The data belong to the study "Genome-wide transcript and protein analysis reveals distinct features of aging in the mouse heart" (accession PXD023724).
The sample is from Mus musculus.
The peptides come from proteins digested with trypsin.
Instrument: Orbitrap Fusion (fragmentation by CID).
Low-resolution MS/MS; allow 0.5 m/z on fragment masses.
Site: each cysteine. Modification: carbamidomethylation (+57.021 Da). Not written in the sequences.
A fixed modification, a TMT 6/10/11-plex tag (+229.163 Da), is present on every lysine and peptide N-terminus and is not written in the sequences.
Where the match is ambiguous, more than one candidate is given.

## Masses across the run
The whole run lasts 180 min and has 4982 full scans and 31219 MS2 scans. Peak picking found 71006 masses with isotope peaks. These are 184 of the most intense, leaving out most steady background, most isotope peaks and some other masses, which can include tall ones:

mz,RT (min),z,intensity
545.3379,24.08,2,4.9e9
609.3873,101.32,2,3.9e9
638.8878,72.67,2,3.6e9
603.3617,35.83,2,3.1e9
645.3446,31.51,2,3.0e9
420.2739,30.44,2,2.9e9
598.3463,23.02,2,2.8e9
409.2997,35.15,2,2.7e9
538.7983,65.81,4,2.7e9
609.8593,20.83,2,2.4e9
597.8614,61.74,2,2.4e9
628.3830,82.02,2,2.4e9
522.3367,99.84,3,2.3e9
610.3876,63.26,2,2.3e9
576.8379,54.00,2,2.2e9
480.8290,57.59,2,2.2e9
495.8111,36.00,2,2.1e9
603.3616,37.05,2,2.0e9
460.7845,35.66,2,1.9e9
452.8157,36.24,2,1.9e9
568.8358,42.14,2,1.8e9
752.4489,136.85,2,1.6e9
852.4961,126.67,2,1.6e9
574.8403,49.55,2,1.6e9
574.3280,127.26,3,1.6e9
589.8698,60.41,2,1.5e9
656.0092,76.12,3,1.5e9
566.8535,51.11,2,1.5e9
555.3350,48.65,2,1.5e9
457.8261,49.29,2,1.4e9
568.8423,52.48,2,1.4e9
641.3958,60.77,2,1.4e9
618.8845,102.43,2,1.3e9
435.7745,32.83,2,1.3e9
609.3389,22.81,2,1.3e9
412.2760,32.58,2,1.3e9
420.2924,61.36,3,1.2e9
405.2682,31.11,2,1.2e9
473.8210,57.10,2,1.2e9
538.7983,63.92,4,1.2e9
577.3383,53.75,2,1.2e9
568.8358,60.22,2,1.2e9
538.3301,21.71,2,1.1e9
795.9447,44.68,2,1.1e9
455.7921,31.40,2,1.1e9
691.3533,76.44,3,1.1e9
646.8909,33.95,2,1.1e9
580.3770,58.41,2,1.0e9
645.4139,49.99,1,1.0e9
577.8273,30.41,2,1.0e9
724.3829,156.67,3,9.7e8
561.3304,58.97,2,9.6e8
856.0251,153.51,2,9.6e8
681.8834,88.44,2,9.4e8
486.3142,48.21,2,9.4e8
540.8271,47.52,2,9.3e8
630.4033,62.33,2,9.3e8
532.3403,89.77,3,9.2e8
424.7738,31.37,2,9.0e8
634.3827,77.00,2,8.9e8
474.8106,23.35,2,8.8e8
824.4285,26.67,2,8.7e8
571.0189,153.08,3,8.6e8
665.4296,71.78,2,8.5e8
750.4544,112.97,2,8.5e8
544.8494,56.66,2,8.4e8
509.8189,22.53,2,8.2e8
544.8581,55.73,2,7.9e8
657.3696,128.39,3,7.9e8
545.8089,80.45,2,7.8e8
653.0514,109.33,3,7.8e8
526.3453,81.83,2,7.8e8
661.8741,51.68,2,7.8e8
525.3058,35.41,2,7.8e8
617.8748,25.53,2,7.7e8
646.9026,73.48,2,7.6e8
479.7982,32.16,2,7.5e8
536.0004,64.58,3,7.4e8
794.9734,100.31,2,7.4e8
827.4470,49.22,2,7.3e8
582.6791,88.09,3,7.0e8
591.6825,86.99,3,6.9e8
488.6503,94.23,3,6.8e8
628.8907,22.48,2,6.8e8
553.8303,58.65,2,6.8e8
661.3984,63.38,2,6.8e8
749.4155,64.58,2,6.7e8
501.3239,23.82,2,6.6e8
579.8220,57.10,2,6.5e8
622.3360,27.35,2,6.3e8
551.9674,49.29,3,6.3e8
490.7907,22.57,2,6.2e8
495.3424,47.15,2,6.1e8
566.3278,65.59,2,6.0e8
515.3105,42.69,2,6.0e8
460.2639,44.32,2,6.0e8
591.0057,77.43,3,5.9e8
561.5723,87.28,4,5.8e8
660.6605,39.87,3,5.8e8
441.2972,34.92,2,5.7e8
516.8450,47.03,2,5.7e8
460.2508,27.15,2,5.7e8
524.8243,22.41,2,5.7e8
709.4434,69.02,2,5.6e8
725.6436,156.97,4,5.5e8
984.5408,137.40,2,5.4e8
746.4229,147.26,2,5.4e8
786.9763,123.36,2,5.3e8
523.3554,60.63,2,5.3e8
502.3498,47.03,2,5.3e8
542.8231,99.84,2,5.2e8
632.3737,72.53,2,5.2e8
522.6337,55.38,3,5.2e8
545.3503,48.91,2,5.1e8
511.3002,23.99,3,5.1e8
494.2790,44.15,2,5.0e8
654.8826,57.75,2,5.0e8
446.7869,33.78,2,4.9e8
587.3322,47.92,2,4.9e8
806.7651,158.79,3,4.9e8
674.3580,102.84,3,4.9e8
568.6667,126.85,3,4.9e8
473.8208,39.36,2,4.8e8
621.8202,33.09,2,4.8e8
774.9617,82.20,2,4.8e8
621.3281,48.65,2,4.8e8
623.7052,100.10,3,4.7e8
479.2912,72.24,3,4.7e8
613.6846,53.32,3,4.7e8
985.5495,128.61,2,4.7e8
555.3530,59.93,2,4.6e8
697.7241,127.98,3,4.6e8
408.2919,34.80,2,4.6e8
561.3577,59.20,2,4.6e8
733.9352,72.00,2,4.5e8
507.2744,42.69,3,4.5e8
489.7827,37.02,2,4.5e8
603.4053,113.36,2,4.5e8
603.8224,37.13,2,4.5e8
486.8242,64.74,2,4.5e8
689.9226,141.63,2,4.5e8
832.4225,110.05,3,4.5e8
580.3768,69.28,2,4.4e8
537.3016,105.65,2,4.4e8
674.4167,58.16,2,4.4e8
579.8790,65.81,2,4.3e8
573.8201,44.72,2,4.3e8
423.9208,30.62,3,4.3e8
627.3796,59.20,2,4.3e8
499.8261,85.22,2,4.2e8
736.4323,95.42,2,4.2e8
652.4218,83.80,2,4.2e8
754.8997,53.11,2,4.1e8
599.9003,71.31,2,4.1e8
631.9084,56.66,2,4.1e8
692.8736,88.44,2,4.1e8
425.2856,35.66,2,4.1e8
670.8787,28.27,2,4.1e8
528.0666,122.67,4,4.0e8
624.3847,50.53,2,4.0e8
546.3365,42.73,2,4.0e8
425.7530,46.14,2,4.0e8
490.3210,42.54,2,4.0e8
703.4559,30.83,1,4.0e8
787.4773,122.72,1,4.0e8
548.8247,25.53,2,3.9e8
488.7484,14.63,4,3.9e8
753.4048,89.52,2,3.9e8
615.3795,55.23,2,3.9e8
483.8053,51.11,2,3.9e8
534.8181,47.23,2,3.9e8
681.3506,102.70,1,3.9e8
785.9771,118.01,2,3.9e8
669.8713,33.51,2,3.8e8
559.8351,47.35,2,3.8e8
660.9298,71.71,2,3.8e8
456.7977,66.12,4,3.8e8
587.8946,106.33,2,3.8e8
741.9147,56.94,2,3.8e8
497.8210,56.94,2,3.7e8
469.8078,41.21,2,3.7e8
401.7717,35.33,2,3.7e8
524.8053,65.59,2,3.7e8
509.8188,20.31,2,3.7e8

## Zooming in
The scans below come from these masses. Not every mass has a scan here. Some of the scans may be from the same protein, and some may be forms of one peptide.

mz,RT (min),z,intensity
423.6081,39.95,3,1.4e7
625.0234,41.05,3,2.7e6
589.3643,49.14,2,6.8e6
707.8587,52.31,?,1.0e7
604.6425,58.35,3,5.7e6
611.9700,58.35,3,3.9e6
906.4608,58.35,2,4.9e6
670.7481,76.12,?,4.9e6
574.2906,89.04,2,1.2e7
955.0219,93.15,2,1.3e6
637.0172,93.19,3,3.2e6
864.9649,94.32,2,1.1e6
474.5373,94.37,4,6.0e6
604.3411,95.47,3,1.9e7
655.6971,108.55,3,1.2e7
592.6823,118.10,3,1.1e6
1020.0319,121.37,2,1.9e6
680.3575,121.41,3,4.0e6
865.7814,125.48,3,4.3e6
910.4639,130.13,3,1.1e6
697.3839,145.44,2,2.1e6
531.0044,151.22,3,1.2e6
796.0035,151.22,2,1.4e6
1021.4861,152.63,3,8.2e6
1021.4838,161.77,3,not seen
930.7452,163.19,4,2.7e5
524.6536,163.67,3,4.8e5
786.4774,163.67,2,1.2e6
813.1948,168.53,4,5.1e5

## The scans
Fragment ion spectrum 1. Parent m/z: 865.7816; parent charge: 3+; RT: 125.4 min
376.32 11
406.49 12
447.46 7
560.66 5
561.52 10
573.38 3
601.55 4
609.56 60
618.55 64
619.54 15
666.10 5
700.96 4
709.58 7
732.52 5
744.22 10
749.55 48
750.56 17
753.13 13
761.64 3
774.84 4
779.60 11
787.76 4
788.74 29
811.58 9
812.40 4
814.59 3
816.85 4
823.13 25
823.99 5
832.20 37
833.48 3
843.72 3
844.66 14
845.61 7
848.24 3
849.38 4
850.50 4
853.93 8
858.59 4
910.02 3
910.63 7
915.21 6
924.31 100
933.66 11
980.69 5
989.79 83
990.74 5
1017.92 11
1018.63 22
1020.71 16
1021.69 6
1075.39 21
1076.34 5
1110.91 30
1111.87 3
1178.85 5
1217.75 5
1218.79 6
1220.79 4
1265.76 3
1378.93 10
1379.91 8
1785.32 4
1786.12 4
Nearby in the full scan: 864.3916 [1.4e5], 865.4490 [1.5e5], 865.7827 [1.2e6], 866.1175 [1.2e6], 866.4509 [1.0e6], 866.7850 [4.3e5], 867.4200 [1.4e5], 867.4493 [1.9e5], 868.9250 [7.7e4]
Peptide call: RYFDSFGDLSSASAIMGNAK
Match probability: 0.99
Also possible: none in contention
Marked peaks: y1+ (376.32), b4++ (406.49), y2+ (447.46), y3+ (561.52), y4-NH3+ (601.55), b8++ (609.56), y4+ (618.55), y4+ 13C (619.54), b9++ (666.10), b10++ (709.58), y5-NH3+ (732.52), b11-H2O++ (744.22), y5+ (749.55), y5+ 13C (750.56), b11++ (753.13), b12-H2O++ (779.60), b12++ (788.74), b4+ (811.58), b4+ 13C (812.40), b13-H2O++ (823.13), b13++ (832.20), y6-H2O+ (844.66), b14-H2O++ (858.59), b15-H2O++ (915.21), b15++ (924.31), y7+ (933.66), b16-H2O++ (980.69), b16++ (989.79), b17++ (1017.92), y8+ (1020.71), y8+ 13C (1021.69), b18++ (1075.39), b19++ (1110.91), y10+ (1178.85), b8+ (1217.75), y11+ (1265.76), y12+ (1378.93), y12+ 13C (1379.91)

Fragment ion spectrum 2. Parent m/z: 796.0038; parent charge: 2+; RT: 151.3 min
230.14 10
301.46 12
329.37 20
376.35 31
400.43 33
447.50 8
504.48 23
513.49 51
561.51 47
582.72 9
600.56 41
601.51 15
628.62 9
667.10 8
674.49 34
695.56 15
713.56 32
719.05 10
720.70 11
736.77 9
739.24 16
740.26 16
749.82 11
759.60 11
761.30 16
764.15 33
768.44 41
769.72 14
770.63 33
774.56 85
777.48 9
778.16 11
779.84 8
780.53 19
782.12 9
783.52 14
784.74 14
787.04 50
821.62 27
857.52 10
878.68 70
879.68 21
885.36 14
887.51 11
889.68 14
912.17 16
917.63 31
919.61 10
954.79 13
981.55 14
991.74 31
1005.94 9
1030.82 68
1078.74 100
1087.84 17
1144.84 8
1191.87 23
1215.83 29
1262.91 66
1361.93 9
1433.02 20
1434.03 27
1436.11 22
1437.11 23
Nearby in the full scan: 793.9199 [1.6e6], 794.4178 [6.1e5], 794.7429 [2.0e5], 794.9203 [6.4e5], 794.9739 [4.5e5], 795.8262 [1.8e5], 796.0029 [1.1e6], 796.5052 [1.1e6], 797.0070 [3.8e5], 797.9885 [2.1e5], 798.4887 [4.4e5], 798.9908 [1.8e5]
Peptide call: VAISLGFLGGAK
Match probability: 0.99
Also possible: none in contention
Marked peaks: a1+ (301.46), b1+ (329.37), y1+ (376.35), b2+ (400.43), y2+ (447.50), y3+ (504.48), b3+ (513.49), y4+ (561.51), b4+ (600.56), b4+ 13C (601.51), y5+ (674.49), b5-H2O+ (695.56), b5+ (713.56), b6+ (770.63), parent-H2O++ (787.04), y6+ (821.62), y7+ (878.68), y7+ 13C (879.68), a7+ (889.68), b7+ (917.63), y8+ (991.74), b8+ (1030.82), y9+ (1078.74), b9+ (1087.84), b10+ (1144.84), y10+ (1191.87), b11+ (1215.83), y11+ (1262.91)

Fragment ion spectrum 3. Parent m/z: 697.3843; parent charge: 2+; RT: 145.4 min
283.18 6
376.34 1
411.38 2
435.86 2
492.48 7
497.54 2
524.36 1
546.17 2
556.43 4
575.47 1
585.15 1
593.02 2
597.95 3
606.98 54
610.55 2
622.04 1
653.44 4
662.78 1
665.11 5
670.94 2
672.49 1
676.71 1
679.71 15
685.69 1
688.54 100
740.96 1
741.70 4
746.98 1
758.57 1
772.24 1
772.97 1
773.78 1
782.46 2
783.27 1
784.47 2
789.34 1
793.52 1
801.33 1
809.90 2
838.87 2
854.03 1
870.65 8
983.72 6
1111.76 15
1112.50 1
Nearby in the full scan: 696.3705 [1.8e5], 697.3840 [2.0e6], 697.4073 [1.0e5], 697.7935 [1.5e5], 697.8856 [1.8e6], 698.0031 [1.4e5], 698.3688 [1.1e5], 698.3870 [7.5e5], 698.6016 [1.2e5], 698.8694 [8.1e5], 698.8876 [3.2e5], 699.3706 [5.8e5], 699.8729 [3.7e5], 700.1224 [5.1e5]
Peptide call: GPILMELQTY
Match probability: 0.99
Also possible: none in contention
Marked peaks: y2+ (283.18), y5+ (653.44), parent-H2O++ (688.54), b5+ (741.70), b6+ (870.65), b7+ (983.72), b8+ (1111.76)

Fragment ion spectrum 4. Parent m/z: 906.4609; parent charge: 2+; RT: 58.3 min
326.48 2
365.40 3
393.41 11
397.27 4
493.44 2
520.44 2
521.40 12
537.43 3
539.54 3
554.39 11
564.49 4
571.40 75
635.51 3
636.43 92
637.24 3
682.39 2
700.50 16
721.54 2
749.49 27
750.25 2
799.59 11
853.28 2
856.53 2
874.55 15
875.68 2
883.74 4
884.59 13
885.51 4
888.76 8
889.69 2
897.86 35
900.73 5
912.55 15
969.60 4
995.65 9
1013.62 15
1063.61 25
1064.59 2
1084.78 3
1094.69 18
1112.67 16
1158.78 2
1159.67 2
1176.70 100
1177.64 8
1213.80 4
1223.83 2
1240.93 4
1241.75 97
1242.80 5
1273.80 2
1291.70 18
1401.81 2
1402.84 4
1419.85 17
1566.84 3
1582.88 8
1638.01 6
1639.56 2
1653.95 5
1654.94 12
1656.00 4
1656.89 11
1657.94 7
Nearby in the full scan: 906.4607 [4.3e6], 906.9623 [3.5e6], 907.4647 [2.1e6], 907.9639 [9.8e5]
Peptide call: YQDLYTVEPNNAR
Match probability: 0.99
Also possible: none in contention
Marked peaks: a1+ (365.40), b1+ (393.41), a2+ (493.44), b2+ (521.40), y5-NH3+ (554.39), y5+ (571.40), b3+ (636.43), b3+ 13C (637.24), y6-H2O+ (682.39), y6+ (700.50), a4+ (721.54), b4+ (749.49), y7+ (799.59), a5+ (884.59), parent-H2O++ (897.86), b5+ (912.55), b6-H2O+ (995.65), b6+ (1013.62), y9+ (1063.61), y9+ 13C (1064.59), a7+ (1084.78), b7-H2O+ (1094.69), b7+ (1112.67), y10-H2O+ (1158.78), y10-NH3+ (1159.67), y10+ (1176.70), y10+ 13C (1177.64), a8+ (1213.80), b8-H2O+ (1223.83), b8+ (1241.75), b8+ 13C (1242.80), y11-H2O+ (1273.80), y11+ (1291.70), y12-H2O+ (1401.81), y12-NH3+ (1402.84), y12+ (1419.85), b11+ (1566.84), b12+ (1638.01)

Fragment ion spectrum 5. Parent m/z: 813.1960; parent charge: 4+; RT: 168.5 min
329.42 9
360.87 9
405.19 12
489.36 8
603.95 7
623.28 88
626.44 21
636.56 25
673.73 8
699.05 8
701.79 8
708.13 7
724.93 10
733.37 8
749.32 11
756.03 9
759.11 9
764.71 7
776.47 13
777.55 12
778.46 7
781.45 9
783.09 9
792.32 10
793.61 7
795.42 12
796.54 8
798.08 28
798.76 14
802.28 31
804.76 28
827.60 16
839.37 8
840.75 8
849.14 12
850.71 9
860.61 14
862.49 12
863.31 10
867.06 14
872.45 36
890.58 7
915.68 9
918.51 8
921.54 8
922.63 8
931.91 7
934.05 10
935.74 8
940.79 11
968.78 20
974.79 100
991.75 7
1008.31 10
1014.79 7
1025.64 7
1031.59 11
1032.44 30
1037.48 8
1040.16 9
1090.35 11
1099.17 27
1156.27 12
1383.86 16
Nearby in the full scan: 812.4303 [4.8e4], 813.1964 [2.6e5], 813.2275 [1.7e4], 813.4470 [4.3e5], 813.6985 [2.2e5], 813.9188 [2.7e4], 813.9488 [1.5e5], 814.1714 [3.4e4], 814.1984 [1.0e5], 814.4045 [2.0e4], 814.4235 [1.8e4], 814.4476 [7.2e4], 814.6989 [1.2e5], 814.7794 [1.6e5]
Peptide call: unassigned

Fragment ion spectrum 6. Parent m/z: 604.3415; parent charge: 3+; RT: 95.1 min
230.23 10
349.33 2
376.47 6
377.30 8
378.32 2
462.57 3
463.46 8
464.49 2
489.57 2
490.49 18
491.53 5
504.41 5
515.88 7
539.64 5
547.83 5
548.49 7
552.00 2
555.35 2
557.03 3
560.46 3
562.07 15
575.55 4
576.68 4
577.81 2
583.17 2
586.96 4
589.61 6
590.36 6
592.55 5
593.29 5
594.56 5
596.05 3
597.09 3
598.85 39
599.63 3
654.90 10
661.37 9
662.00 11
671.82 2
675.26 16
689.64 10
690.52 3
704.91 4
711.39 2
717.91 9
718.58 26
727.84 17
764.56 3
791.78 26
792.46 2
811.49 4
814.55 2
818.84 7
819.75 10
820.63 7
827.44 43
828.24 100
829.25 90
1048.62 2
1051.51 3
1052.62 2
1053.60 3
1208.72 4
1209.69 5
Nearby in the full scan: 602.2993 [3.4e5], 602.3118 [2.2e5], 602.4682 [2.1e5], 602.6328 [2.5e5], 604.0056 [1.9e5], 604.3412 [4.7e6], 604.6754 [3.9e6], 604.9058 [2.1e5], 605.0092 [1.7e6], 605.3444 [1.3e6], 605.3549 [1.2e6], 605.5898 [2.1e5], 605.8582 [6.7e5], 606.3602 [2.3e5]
Peptide call: FLIPNASQPESK plus a sodium ion in place of a proton (+21.982 Da), site not determined
Match probability: 0.40
Also possible: none in contention
Marked peaks: a1+ (349.33), y1+ (376.47), b1+ (377.30), b1+ 13C (378.32), a2+ (462.57), y2+ (463.46), y2+ 13C (464.49), b2+ (490.49), b2+ 13C (491.53), a3+ (575.55), y10++ (661.37), b10++ (675.26), y4+ (711.39), y11++ (717.91), b5+ (814.55), y9+ (1208.72)

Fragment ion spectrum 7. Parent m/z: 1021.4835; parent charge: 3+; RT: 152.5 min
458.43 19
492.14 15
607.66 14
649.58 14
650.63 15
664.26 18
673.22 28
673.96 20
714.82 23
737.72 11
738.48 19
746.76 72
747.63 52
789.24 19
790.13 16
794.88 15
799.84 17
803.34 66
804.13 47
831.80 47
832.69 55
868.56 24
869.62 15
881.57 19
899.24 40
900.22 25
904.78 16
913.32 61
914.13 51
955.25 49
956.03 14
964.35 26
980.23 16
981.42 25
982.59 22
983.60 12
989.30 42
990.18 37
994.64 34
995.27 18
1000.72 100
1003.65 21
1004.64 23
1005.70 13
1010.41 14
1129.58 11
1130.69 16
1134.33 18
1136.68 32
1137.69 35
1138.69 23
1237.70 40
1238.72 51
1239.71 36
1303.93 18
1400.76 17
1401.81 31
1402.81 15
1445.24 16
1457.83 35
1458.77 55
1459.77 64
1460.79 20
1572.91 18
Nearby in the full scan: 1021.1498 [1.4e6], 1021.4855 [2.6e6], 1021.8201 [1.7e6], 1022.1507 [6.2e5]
Peptide call: LDWSHNFTN[Deamidated]M[Oxidation]LGYTDPQFTELMR
Match probability: 0.50
Also possible: LDWSHN[Deamidated]FTNM[Oxidation]LGYTDPQFTELMR (confidence 0.45)
Marked peaks, assuming the first: b2+ (458.43), b6++ (492.14), y5+ (649.58), b11++ (803.34), b12++ (831.80), b5+ (868.56), b5+ 13C (869.62), b13-H2O++ (904.78), b13++ (913.32), b14-H2O++ (955.25), b14++ (964.35), y8-H2O+ (1003.65), y8-NH3+ (1004.64), y8-NH3+ 13C (1005.70), b7+ (1129.58), b17++ (1134.33), y9+ (1136.68), y10+ (1237.70), y11+ (1400.76), y12+ (1457.83)

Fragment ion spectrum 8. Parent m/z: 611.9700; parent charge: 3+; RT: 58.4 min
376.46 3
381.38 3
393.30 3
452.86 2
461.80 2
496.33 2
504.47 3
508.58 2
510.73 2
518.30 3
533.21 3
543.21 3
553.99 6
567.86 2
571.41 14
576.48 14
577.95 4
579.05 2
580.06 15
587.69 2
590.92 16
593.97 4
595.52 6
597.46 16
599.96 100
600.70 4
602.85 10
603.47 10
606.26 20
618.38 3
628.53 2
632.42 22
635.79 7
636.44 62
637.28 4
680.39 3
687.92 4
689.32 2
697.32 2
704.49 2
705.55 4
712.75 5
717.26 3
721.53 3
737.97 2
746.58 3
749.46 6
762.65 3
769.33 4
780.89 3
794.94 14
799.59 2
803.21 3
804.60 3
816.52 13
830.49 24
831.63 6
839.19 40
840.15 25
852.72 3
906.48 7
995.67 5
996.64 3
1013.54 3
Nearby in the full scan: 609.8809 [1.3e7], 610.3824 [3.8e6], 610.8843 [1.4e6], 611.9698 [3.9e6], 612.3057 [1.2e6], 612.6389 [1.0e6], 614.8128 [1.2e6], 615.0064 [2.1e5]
Relative to scan 4, the neutral mass is about 21.98 Da heavier. The peaks in common include that scan's b1+, b3+, b4+, b6+ and y5+.
Peptide call: YQDLYTVEPNNAR with a sodium ion in place of a proton (+21.982 Da) (unlocalised)
Match probability: 0.90
Also possible: none in contention
Marked peaks: b1+ (393.30), y5+ (571.41), y10-H2O++ (590.92), y10++ (599.96), parent-H2O+++ (606.26), b8++ (632.42), b3+ (636.44), b3+ 13C (637.28), b4+ (749.46), b11++ (794.94), b12++ (830.49), b6+ (1013.54)

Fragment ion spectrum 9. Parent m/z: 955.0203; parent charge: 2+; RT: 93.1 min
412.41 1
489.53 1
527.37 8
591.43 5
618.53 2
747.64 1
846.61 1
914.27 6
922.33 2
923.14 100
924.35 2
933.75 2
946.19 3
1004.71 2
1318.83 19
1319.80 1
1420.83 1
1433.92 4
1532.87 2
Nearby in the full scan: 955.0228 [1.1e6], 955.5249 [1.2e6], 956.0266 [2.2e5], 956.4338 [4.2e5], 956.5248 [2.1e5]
Peptide call: M[Oxidation]VN[Deamidated]SNLASVEELK
Match probability: 0.90
Also possible: M[Oxidation]VNSN[Deamidated]LASVEELK (confidence 0.05)
Marked peaks, assuming the first: y2+ (489.53), b3+ (591.43), y3+ (618.53), y4+ (747.64), y5+ (846.61), y6+ (933.75), parent-H2O++ (946.19), y7+ (1004.71), y10+ (1318.83), y10+ 13C (1319.80), b11+ (1420.83), y11+ (1433.92)

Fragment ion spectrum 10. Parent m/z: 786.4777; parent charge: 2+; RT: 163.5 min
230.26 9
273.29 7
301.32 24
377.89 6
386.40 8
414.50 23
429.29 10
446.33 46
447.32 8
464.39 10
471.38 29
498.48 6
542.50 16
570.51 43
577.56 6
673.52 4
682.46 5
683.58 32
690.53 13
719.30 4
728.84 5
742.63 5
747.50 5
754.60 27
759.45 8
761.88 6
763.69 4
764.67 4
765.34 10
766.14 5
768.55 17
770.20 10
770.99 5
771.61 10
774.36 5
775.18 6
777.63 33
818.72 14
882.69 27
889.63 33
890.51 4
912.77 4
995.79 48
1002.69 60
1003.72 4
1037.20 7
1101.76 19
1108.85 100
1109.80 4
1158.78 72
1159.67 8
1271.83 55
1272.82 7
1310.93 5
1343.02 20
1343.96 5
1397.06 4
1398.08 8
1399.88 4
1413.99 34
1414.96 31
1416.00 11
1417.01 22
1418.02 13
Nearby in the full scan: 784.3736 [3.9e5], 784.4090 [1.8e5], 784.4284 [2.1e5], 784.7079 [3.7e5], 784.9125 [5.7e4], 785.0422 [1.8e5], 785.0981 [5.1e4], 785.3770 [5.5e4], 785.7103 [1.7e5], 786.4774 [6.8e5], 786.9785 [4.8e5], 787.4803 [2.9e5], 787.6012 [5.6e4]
Peptide call: ALGVLSQLIWSR
Match probability: 0.99
Also possible: none in contention
Marked peaks: a1+ (273.29), b1+ (301.32), a2+ (386.40), b2+ (414.50), b3+ (471.38), a4+ (542.50), b4+ (570.51), b5+ (683.58), a6+ (742.63), parent-H2O++ (777.63), y7+ (889.63), y7+ 13C (890.51), y8+ (1002.69), y8+ 13C (1003.72), y9+ (1101.76), y10+ (1158.78), y10+ 13C (1159.67), y11+ (1271.83), y11+ 13C (1272.82), b10+ (1310.93), b11+ (1398.08)

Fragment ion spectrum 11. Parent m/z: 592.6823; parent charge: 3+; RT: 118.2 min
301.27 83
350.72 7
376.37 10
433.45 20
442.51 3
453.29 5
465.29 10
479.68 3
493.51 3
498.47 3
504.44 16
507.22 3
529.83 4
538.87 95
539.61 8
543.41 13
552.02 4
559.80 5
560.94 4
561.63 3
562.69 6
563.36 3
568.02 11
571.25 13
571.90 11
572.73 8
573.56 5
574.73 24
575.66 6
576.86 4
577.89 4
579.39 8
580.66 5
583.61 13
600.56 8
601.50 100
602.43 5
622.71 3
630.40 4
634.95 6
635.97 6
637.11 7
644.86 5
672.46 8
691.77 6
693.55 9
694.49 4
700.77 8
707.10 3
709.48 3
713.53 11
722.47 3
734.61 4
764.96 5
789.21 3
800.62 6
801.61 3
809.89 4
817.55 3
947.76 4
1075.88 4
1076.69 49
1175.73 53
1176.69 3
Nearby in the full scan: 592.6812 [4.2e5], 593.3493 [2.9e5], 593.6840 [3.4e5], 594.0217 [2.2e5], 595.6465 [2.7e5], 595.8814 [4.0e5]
Peptide call: VLN[Deamidated]GVSFEVPAGK
Match probability: 0.95
Also possible: none in contention
Marked peaks: a1+ or y4++ (301.27), y1+ (376.37), y2+ (433.45), b2+ (442.51), b7-H2O++ (465.29), y3+ (504.44), b8++ (538.87), b9-H2O++ (579.39), y4+ (601.50), y4+ 13C (602.43), b10++ (637.11), b11++ (672.46), b12++ or y5+ (700.77), b5+ (713.53), b6+ (800.62), b6+ 13C (801.61), b7+ (947.76), b8+ (1076.69), b9+ (1175.73), b9+ 13C (1176.69)

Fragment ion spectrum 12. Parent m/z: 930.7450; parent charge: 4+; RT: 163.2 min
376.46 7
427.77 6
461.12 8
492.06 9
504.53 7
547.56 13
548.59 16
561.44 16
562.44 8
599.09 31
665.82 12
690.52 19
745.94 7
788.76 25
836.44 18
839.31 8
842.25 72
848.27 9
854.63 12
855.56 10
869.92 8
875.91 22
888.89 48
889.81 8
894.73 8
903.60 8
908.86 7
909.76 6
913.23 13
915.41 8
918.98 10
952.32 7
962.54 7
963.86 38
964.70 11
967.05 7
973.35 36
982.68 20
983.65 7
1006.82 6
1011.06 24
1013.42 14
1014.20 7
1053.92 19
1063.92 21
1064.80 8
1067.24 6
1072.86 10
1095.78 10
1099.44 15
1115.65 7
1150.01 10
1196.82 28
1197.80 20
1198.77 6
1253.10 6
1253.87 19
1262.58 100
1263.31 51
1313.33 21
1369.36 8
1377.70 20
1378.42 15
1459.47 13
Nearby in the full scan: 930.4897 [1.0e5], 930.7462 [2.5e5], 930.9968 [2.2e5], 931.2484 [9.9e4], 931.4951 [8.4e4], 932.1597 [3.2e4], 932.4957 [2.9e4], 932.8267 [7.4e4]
Peptide call: VM[Oxidation]APPLQITPQTATVAFDN[Deamidated]VHFEYIEGQK
Match probability: 0.70
Also possible: none in contention
Marked peaks: y1+ (376.46), b7++ (492.06), y2+ (504.53), b3+ (547.56), y7++ or b8++ (548.59), y3+ (561.44), y3+ 13C (562.44), b9++ (599.09), y4+ (690.52), b6-H2O+ or y20-H2O+++ (836.44), b14-H2O++ (839.31), y20+++ (842.25), b14++ (848.27), b6+ (854.63), b15-H2O++ (888.89), y14++ (963.86), b7+ (982.68), b7+ 13C (983.65), b17++ (1006.82), y15++ (1013.42), y16++ or b18++ (1063.92), b8+ or y7+ (1095.78), y18++ (1150.01), b9+ (1196.82), b9+ 13C (1197.80), y20-H2O++ (1253.87), y20++ (1262.58), y21++ or b22++ (1313.33), b23++ (1377.70), b24++ (1459.47)

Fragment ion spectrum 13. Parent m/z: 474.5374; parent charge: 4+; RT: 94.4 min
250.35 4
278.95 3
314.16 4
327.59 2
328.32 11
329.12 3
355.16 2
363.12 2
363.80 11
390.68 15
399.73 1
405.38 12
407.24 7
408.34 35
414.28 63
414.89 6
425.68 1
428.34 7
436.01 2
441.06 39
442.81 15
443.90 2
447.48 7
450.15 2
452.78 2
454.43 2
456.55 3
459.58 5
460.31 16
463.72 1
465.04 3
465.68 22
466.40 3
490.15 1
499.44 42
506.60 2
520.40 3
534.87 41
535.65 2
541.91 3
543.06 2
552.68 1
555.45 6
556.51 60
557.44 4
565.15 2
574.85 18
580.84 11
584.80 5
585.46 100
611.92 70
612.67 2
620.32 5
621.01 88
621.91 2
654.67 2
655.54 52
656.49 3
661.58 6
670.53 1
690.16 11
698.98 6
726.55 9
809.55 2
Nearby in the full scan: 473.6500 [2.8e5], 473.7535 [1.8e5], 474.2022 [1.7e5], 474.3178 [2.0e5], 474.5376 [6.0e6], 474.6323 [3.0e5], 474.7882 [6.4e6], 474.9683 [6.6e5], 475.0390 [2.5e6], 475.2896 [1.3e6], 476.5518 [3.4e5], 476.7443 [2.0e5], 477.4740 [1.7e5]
Peptide call: VVAGVATALAHKYH
Match probability: 0.99
Also possible: none in contention
Marked peaks: b5++ (328.32), b6++ (363.80), y8+++ (390.68), b7-H2O++ (405.38), b7++ or y9+++ (414.28), b2+ (428.34), b8-H2O++ (441.06), y5++ (442.81), b3+ (499.44), b9++ (506.60), y7++ (534.87), b10++ (541.91), b4+ (556.51), b4+ 13C (557.44), b13+++ (580.84), y8++ (585.46), y9++ (621.01), b5+ (655.54), b5+ 13C (656.49), y11-H2O++ (690.16), y11++ (698.98), b6+ (726.55)

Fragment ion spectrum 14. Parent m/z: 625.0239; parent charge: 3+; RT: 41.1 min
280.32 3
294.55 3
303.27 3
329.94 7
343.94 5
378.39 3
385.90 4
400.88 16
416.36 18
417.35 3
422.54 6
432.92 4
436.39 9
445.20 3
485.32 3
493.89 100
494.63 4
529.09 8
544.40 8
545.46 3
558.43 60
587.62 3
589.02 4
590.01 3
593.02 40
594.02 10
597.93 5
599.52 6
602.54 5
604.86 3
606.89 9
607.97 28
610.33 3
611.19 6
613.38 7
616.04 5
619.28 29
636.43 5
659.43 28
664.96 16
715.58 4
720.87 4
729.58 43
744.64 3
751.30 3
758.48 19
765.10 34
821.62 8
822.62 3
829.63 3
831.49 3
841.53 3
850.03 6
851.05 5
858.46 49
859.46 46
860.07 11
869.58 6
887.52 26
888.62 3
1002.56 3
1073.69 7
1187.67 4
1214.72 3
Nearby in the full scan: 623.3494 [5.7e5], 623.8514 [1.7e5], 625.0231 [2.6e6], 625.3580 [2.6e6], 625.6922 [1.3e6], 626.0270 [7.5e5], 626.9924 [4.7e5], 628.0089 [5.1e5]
Peptide call: KVNADEVGGEALGR
Match probability: 0.99
Also possible: none in contention
Marked peaks: b2++ (343.94), b3++ (400.88), y4+ (416.36), y4+ 13C (417.35), b4++ (436.39), b5++ (493.89), b6++ (558.43), b1+ (587.62), y6+ (602.54), b7++ (607.97), parent-H2O+++ (619.28), b8++ (636.43), y7+ (659.43), b9++ (664.96), b10++ (729.58), y8+ (758.48), b11++ (765.10), b12++ (821.62), b13++ (850.03), y9+ (887.52), y9+ 13C (888.62), y10+ (1002.56), y11+ (1073.69), y12+ (1187.67), b7+ (1214.72)

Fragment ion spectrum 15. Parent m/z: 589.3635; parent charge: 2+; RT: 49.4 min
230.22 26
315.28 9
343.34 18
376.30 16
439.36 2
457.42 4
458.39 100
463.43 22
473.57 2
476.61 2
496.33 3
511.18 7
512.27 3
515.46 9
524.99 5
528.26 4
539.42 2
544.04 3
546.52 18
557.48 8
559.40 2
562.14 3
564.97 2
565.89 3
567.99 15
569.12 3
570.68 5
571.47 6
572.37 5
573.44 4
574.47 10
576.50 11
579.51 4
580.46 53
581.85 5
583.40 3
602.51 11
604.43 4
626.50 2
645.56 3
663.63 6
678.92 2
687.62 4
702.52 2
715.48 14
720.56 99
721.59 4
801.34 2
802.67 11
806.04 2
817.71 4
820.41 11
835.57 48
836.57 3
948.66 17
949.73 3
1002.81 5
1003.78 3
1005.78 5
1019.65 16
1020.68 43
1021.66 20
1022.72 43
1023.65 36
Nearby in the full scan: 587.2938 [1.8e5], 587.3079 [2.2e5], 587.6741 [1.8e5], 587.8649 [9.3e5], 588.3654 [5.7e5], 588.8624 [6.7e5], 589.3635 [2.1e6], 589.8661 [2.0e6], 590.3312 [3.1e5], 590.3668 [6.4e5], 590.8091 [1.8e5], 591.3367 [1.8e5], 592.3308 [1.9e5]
Peptide call: LDGSLSK
Match probability: 0.99
Also possible: none in contention
Marked peaks: a1+ (315.28), b1+ (343.34), y1+ (376.30), b2+ (458.39), y2+ (463.43), b3+ (515.46), y3-NH3+ (559.40), a4+ (574.47), y3+ (576.50), parent-H2O++ (580.46), b4+ (602.51), y4-H2O+ (645.56), y4+ (663.63), y5-H2O+ (702.52), b5+ (715.48), y5+ (720.56), y5+ 13C (721.59), b6+ (802.67), y6+ (835.57), y6+ 13C (836.57)

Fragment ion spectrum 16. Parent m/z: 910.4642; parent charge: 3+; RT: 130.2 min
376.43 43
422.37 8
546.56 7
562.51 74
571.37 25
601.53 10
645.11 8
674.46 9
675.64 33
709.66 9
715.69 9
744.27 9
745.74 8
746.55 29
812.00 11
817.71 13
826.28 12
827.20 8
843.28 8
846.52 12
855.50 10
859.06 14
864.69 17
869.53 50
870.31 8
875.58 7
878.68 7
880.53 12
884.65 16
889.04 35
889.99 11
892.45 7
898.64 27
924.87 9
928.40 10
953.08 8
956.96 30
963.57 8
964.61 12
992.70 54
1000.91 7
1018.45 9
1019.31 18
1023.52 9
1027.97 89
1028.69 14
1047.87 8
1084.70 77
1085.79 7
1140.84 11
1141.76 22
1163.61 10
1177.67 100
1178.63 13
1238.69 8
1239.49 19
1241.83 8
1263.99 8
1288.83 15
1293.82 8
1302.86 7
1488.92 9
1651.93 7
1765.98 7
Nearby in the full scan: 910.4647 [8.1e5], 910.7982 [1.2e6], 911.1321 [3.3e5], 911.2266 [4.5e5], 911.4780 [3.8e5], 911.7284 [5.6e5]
Peptide call: GDGAANQGQIFEAYNM[Oxidation]AALWK
Match probability: 0.99
Also possible: none in contention
Marked peaks: y1+ (376.43), b7++ (422.37), y2+ (562.51), b10++ (571.37), b5+ (601.53), b11++ (645.11), y3+ (675.64), b12++ (709.66), y4+ (746.55), y5+ (817.71), b16++ (956.96), y6+ (964.61), b17++ (992.70), b18-H2O++ (1019.31), b18++ (1027.97), b9+ (1028.69), b19++ (1084.70), b10+ (1141.76), b20++ (1177.67), y8+ (1241.83), b11+ (1288.83), b13+ (1488.92), b14+ (1651.93), b15+ (1765.98)

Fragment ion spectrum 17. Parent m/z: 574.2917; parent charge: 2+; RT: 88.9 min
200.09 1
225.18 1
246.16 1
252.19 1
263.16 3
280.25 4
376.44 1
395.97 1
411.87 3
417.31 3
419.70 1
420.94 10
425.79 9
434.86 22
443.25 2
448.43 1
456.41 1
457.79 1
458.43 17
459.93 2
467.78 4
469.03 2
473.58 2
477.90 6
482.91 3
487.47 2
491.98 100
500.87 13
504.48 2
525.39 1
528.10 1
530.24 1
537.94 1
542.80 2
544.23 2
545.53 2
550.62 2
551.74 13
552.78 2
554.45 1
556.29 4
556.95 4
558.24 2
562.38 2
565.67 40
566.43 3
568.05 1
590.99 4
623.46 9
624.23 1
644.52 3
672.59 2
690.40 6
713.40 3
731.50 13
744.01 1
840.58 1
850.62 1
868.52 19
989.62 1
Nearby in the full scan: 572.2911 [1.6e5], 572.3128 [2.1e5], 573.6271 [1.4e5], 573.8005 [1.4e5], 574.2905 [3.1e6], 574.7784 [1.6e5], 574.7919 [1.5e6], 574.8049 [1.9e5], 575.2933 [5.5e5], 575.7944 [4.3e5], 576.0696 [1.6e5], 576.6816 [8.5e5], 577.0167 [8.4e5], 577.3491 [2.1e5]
Peptide call: LDWSHNF
Match probability: 0.95
Also possible: none in contention
Marked peaks: y2-NH3+ (263.16), y2+ (280.25), y3+ (417.31), b5-H2O++ (425.79), b5++ (434.86), b2+ (458.43), b6++ (491.98), parent-H2O++ (565.67), b3+ (644.52), y5+ (690.40), b4-H2O+ (713.40), b4+ (731.50), b5+ (868.52)

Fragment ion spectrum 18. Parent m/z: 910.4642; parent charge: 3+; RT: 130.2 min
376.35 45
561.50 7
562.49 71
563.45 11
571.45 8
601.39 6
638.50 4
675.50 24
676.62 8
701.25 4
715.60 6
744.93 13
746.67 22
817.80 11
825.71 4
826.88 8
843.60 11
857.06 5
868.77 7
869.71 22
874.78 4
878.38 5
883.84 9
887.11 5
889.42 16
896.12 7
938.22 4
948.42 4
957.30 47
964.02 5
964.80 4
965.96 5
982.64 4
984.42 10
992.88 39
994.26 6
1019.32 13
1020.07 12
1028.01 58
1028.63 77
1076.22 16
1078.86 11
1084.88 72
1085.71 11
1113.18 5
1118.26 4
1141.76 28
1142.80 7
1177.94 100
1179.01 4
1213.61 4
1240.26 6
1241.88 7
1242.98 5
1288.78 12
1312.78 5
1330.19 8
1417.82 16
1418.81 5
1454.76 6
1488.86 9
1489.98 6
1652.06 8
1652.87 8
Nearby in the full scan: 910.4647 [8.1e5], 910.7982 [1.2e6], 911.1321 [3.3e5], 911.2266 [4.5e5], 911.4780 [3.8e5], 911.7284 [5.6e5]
Same precursor as scan 16 and at about the same time. Shared peaks include scan 16's b18++, b19++, b20++, y1+, y2+, y3+, y4+ and y8+.
Peptide call: GDGAANQGQIFEAYNM[Oxidation]AALWK
Match probability: 0.99
Also possible: none in contention
Marked peaks: y1+ (376.35), y2+ (562.49), y2+ 13C (563.45), b10++ (571.45), b5+ (601.39), y3+ (675.50), y3+ 13C (676.62), b6+ (715.60), b13++ (744.93), y4+ (746.67), y5+ or b14-H2O++ (817.80), b7+ (843.60), b15-H2O++ (874.78), b15++ (883.84), b16++ (957.30), b17++ (992.88), b18-H2O++ (1019.32), b18++ (1028.01), b9+ (1028.63), y7+ (1078.86), b19++ (1084.88), b10+ (1141.76), b10+ 13C (1142.80), b20++ (1177.94), y8+ (1241.88), y8+ 13C (1242.98), b11+ (1288.78), y9+ (1312.78), b12+ (1417.82), b12+ 13C (1418.81), b13+ (1488.86), b13+ 13C (1489.98), b14+ (1652.06), b14+ 13C (1652.87)

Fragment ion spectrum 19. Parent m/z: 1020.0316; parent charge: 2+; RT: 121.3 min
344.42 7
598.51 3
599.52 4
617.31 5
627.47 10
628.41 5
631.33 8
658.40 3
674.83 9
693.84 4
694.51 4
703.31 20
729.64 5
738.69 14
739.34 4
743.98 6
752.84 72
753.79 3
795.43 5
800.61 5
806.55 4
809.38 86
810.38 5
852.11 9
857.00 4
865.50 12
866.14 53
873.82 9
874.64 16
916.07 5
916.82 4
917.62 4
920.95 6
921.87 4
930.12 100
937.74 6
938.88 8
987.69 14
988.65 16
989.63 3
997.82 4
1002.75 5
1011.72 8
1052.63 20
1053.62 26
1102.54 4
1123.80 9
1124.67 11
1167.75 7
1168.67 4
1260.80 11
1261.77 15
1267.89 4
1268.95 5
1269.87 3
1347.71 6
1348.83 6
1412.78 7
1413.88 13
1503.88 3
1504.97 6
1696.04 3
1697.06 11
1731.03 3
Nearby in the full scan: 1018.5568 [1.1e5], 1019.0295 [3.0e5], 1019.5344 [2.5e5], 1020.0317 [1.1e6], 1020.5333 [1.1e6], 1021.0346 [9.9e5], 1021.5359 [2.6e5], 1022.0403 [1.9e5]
Peptide call: NPWPNVDAHSGVLLQY
Match probability: 0.99
Also possible: none in contention
Marked peaks: b1+ (344.42), a3+ (599.52), b3+ (627.47), b3+ 13C (628.41), y12++ (658.40), b11++ (703.31), b12++ (752.84), b13++ (809.38), b6+ (937.74), y9+ (987.69), b7+ (1052.63), y10+ (1102.54), b8+ (1123.80), b9+ (1260.80), b10+ (1347.71), b10+ 13C (1348.83), y13+ (1412.78), b12+ (1503.88), y15+ (1696.04)

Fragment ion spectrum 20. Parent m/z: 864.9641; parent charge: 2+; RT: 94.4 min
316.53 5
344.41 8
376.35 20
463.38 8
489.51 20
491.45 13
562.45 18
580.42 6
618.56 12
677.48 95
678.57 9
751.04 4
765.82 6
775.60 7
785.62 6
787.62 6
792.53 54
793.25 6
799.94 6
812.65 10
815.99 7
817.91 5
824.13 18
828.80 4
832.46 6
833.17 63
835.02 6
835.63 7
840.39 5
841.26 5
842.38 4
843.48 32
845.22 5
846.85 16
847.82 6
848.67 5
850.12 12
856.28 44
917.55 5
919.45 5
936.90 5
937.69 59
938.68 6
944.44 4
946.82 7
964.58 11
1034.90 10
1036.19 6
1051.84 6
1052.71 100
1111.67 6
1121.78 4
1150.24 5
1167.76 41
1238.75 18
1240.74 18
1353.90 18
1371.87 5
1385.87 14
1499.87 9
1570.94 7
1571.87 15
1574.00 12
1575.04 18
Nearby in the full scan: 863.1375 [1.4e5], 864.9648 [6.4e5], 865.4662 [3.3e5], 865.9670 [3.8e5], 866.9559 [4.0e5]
Peptide call: NFAN[Deamidated]DATFEIK
Match probability: 0.99
Also possible: none in contention
Marked peaks: b1+ (344.41), y1+ (376.35), a2+ (463.38), y2+ (489.51), b2+ (491.45), b3+ (562.45), y3+ (618.56), b4+ (677.48), b4+ 13C (678.57), b5-NH3+ (775.60), b5+ (792.53), a6+ (835.63), parent-H2O++ (856.28), y6+ (937.69), y6+ 13C (938.68), b7+ (964.58), y7+ (1052.71), b8+ (1111.67), y8+ (1167.76), y9+ (1238.75), b9+ (1240.74), b10+ (1353.90), y10+ (1385.87)

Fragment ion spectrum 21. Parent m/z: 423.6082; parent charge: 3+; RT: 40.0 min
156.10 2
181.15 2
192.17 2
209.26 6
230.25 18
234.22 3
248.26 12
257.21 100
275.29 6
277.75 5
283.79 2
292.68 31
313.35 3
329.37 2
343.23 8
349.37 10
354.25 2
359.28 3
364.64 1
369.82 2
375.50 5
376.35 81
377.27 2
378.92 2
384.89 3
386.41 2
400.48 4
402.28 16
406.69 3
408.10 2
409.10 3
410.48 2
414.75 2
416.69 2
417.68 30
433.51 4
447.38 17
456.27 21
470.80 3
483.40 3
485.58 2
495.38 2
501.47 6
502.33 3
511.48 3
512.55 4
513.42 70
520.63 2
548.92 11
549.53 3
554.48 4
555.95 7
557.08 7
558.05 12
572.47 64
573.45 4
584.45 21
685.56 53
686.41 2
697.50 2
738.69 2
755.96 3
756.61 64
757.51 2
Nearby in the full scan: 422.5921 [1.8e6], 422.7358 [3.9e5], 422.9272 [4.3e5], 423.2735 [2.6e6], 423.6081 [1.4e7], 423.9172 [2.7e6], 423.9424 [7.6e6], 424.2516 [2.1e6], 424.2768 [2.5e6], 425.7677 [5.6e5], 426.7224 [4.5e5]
Peptide call: VATALAHK
Match probability: 0.99
Also possible: none in contention
Marked peaks: y5+++ or y2++ (257.21), b1+ (329.37), b5++ (343.23), y4++ (349.37), y1+ (376.35), y1+ 13C (377.27), b6++ (378.92), y5++ (384.89), b2+ (400.48), parent-H2O+++ (417.68), b7++ (447.38), b3-H2O+ (483.40), y2-H2O+ (495.38), b3+ (501.47), b3+ 13C (502.33), y2+ (513.42), b4-H2O+ (554.48), b4+ (572.47), b4+ 13C (573.45), y3+ (584.45), b5+ (685.56), b5+ 13C (686.41), y4+ (697.50), b6+ (756.61), b6+ 13C (757.51)

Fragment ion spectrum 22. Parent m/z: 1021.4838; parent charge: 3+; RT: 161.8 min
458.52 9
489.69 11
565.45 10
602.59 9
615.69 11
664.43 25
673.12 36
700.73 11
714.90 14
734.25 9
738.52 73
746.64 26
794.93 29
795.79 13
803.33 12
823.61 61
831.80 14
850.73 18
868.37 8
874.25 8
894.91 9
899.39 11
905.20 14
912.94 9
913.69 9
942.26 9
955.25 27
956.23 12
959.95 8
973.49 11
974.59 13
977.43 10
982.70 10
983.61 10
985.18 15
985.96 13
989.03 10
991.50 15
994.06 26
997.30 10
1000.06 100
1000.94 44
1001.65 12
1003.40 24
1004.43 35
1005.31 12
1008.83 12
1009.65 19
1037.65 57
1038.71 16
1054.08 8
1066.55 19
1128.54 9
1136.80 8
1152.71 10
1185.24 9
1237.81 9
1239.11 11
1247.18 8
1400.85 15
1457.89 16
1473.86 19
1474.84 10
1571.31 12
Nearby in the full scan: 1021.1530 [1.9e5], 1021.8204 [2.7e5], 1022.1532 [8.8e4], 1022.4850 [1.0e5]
Peptide call: LDWSHNFTNMLGYTDPQFTELM[Oxidation]R as its M+1 isotope
Match probability: 0.85
Also possible: none in contention
Marked peaks: b7++ (565.45), b9++ (673.12), b10++ (738.52), b11++ (794.93), b12++ (823.61), b5+ (868.37), b13++ (905.20), b15-H2O++ or b15-NH3++ (1004.43), y8+ (1037.65), y8+ 13C (1038.71), y9+ (1152.71), y12+ (1473.86), y12+ 13C (1474.84)

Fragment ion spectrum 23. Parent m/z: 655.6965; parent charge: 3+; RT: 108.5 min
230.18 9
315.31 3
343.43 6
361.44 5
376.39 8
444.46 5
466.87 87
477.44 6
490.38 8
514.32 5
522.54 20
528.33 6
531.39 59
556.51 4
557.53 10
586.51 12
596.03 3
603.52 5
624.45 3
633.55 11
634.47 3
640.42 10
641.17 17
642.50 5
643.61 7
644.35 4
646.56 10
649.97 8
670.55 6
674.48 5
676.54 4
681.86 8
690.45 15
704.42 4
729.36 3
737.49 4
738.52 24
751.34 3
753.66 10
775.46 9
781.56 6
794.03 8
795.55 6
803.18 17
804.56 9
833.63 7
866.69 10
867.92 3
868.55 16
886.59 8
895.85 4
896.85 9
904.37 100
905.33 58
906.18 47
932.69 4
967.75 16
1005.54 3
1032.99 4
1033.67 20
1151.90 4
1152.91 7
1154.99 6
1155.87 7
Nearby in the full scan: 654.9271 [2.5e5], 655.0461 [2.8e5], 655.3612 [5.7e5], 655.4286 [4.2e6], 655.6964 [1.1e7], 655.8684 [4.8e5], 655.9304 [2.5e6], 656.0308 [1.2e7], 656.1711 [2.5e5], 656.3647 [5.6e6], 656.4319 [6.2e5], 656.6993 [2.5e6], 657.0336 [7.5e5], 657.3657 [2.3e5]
Peptide call: unassigned

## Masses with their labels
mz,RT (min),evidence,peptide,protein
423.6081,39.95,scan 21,VATALAHK,Hbb-b1 (or a close relative)
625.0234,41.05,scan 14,KVNADEVGGEALGR,a variant or close relative of Hbb-b1
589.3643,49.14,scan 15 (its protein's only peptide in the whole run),LDGSLSK,Afg3l1 (rests on one peptide)
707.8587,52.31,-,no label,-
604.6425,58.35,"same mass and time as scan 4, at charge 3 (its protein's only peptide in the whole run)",YQDLYTVEPNNAR,Cacna2d1 (rests on one peptide)
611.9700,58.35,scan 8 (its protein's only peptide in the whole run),YQDLYTVEPNNAR with a sodium ion in place of a proton (+21.982 Da); the site is not settled,Cacna2d1 (rests on one peptide)
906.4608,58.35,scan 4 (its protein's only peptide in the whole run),YQDLYTVEPNNAR,Cacna2d1 (rests on one peptide)
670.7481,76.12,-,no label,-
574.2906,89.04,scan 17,LDWSHNF,Cs
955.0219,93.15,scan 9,M[Oxidation]VN[Deamidated]SNLASVEELK (site uncertain),Pdha1
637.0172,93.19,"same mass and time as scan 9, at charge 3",M[Oxidation]VN[Deamidated]SNLASVEELK (site uncertain),Pdha1
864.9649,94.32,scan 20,NFAN[Deamidated]DATFEIK,Pdha1
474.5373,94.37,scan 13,VVAGVATALAHKYH,Hbb-b1 (or a close relative)
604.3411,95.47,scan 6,FLIPNASQPESK with a sodium ion in place of a proton (+21.982 Da) (unlocalised) (only a guess),"Ywhaz, if the peptide is right"
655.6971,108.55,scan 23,no label,-
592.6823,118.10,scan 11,VLN[Deamidated]GVSFEVPAGK,Abcb7
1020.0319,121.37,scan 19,NPWPNVDAHSGVLLQY,Cs
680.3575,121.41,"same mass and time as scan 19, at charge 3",NPWPNVDAHSGVLLQY,Cs
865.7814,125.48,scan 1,RYFDSFGDLSSASAIMGNAK,Hbb-b1 (or a close relative)
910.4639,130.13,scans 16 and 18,GDGAANQGQIFEAYNM[Oxidation]AALWK,Pdha1
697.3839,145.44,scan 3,GPILMELQTY,Pdha1
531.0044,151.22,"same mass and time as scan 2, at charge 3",VAISLGFLGGAK,Abcb7
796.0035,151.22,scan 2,VAISLGFLGGAK,Abcb7
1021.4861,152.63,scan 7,LDWSHNFTN[Deamidated]M[Oxidation]LGYTDPQFTELMR (site uncertain),Cs
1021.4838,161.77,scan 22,LDWSHNFTNMLGYTDPQFTELM[Oxidation]R as its M+1 isotope,Cs
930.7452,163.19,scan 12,VM[Oxidation]APPLQITPQTATVAFDN[Deamidated]VHFEYIEGQK (uncertain),"Abcb7, if the peptide is right"
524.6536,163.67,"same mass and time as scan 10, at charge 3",ALGVLSQLIWSR,a variant or close relative of Cs
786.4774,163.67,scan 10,ALGVLSQLIWSR,a variant or close relative of Cs
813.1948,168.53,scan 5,no label,-

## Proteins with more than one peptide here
- Scans 1, 13, 14 and 21: 4 peptides of Hemoglobin subunit beta-1 (Hbb-b1, P02088) or of its close relatives.
- Scans 2 and 11: 2 peptides of Iron-sulfur clusters transporter ABCB7, mitochondrial (Abcb7, Q61102). These scans cover residues 140-151 and 487-499 of its 752 residues. Scan 12 may belong here too.
- Scans 3, 9, 16, 18 and 20: 4 peptides of Pyruvate dehydrogenase E1 component subunit alpha, somatic form, mitochondrial (Pdha1, P35486). These scans cover residues 29-39, 195-215, 278-287 and 324-336 of its 390 residues.
- Scans 7, 10, 17, 19 and 22: 4 peptides of Citrate synthase, mitochondrial (Cs, Q9CZU6) or of its close relatives.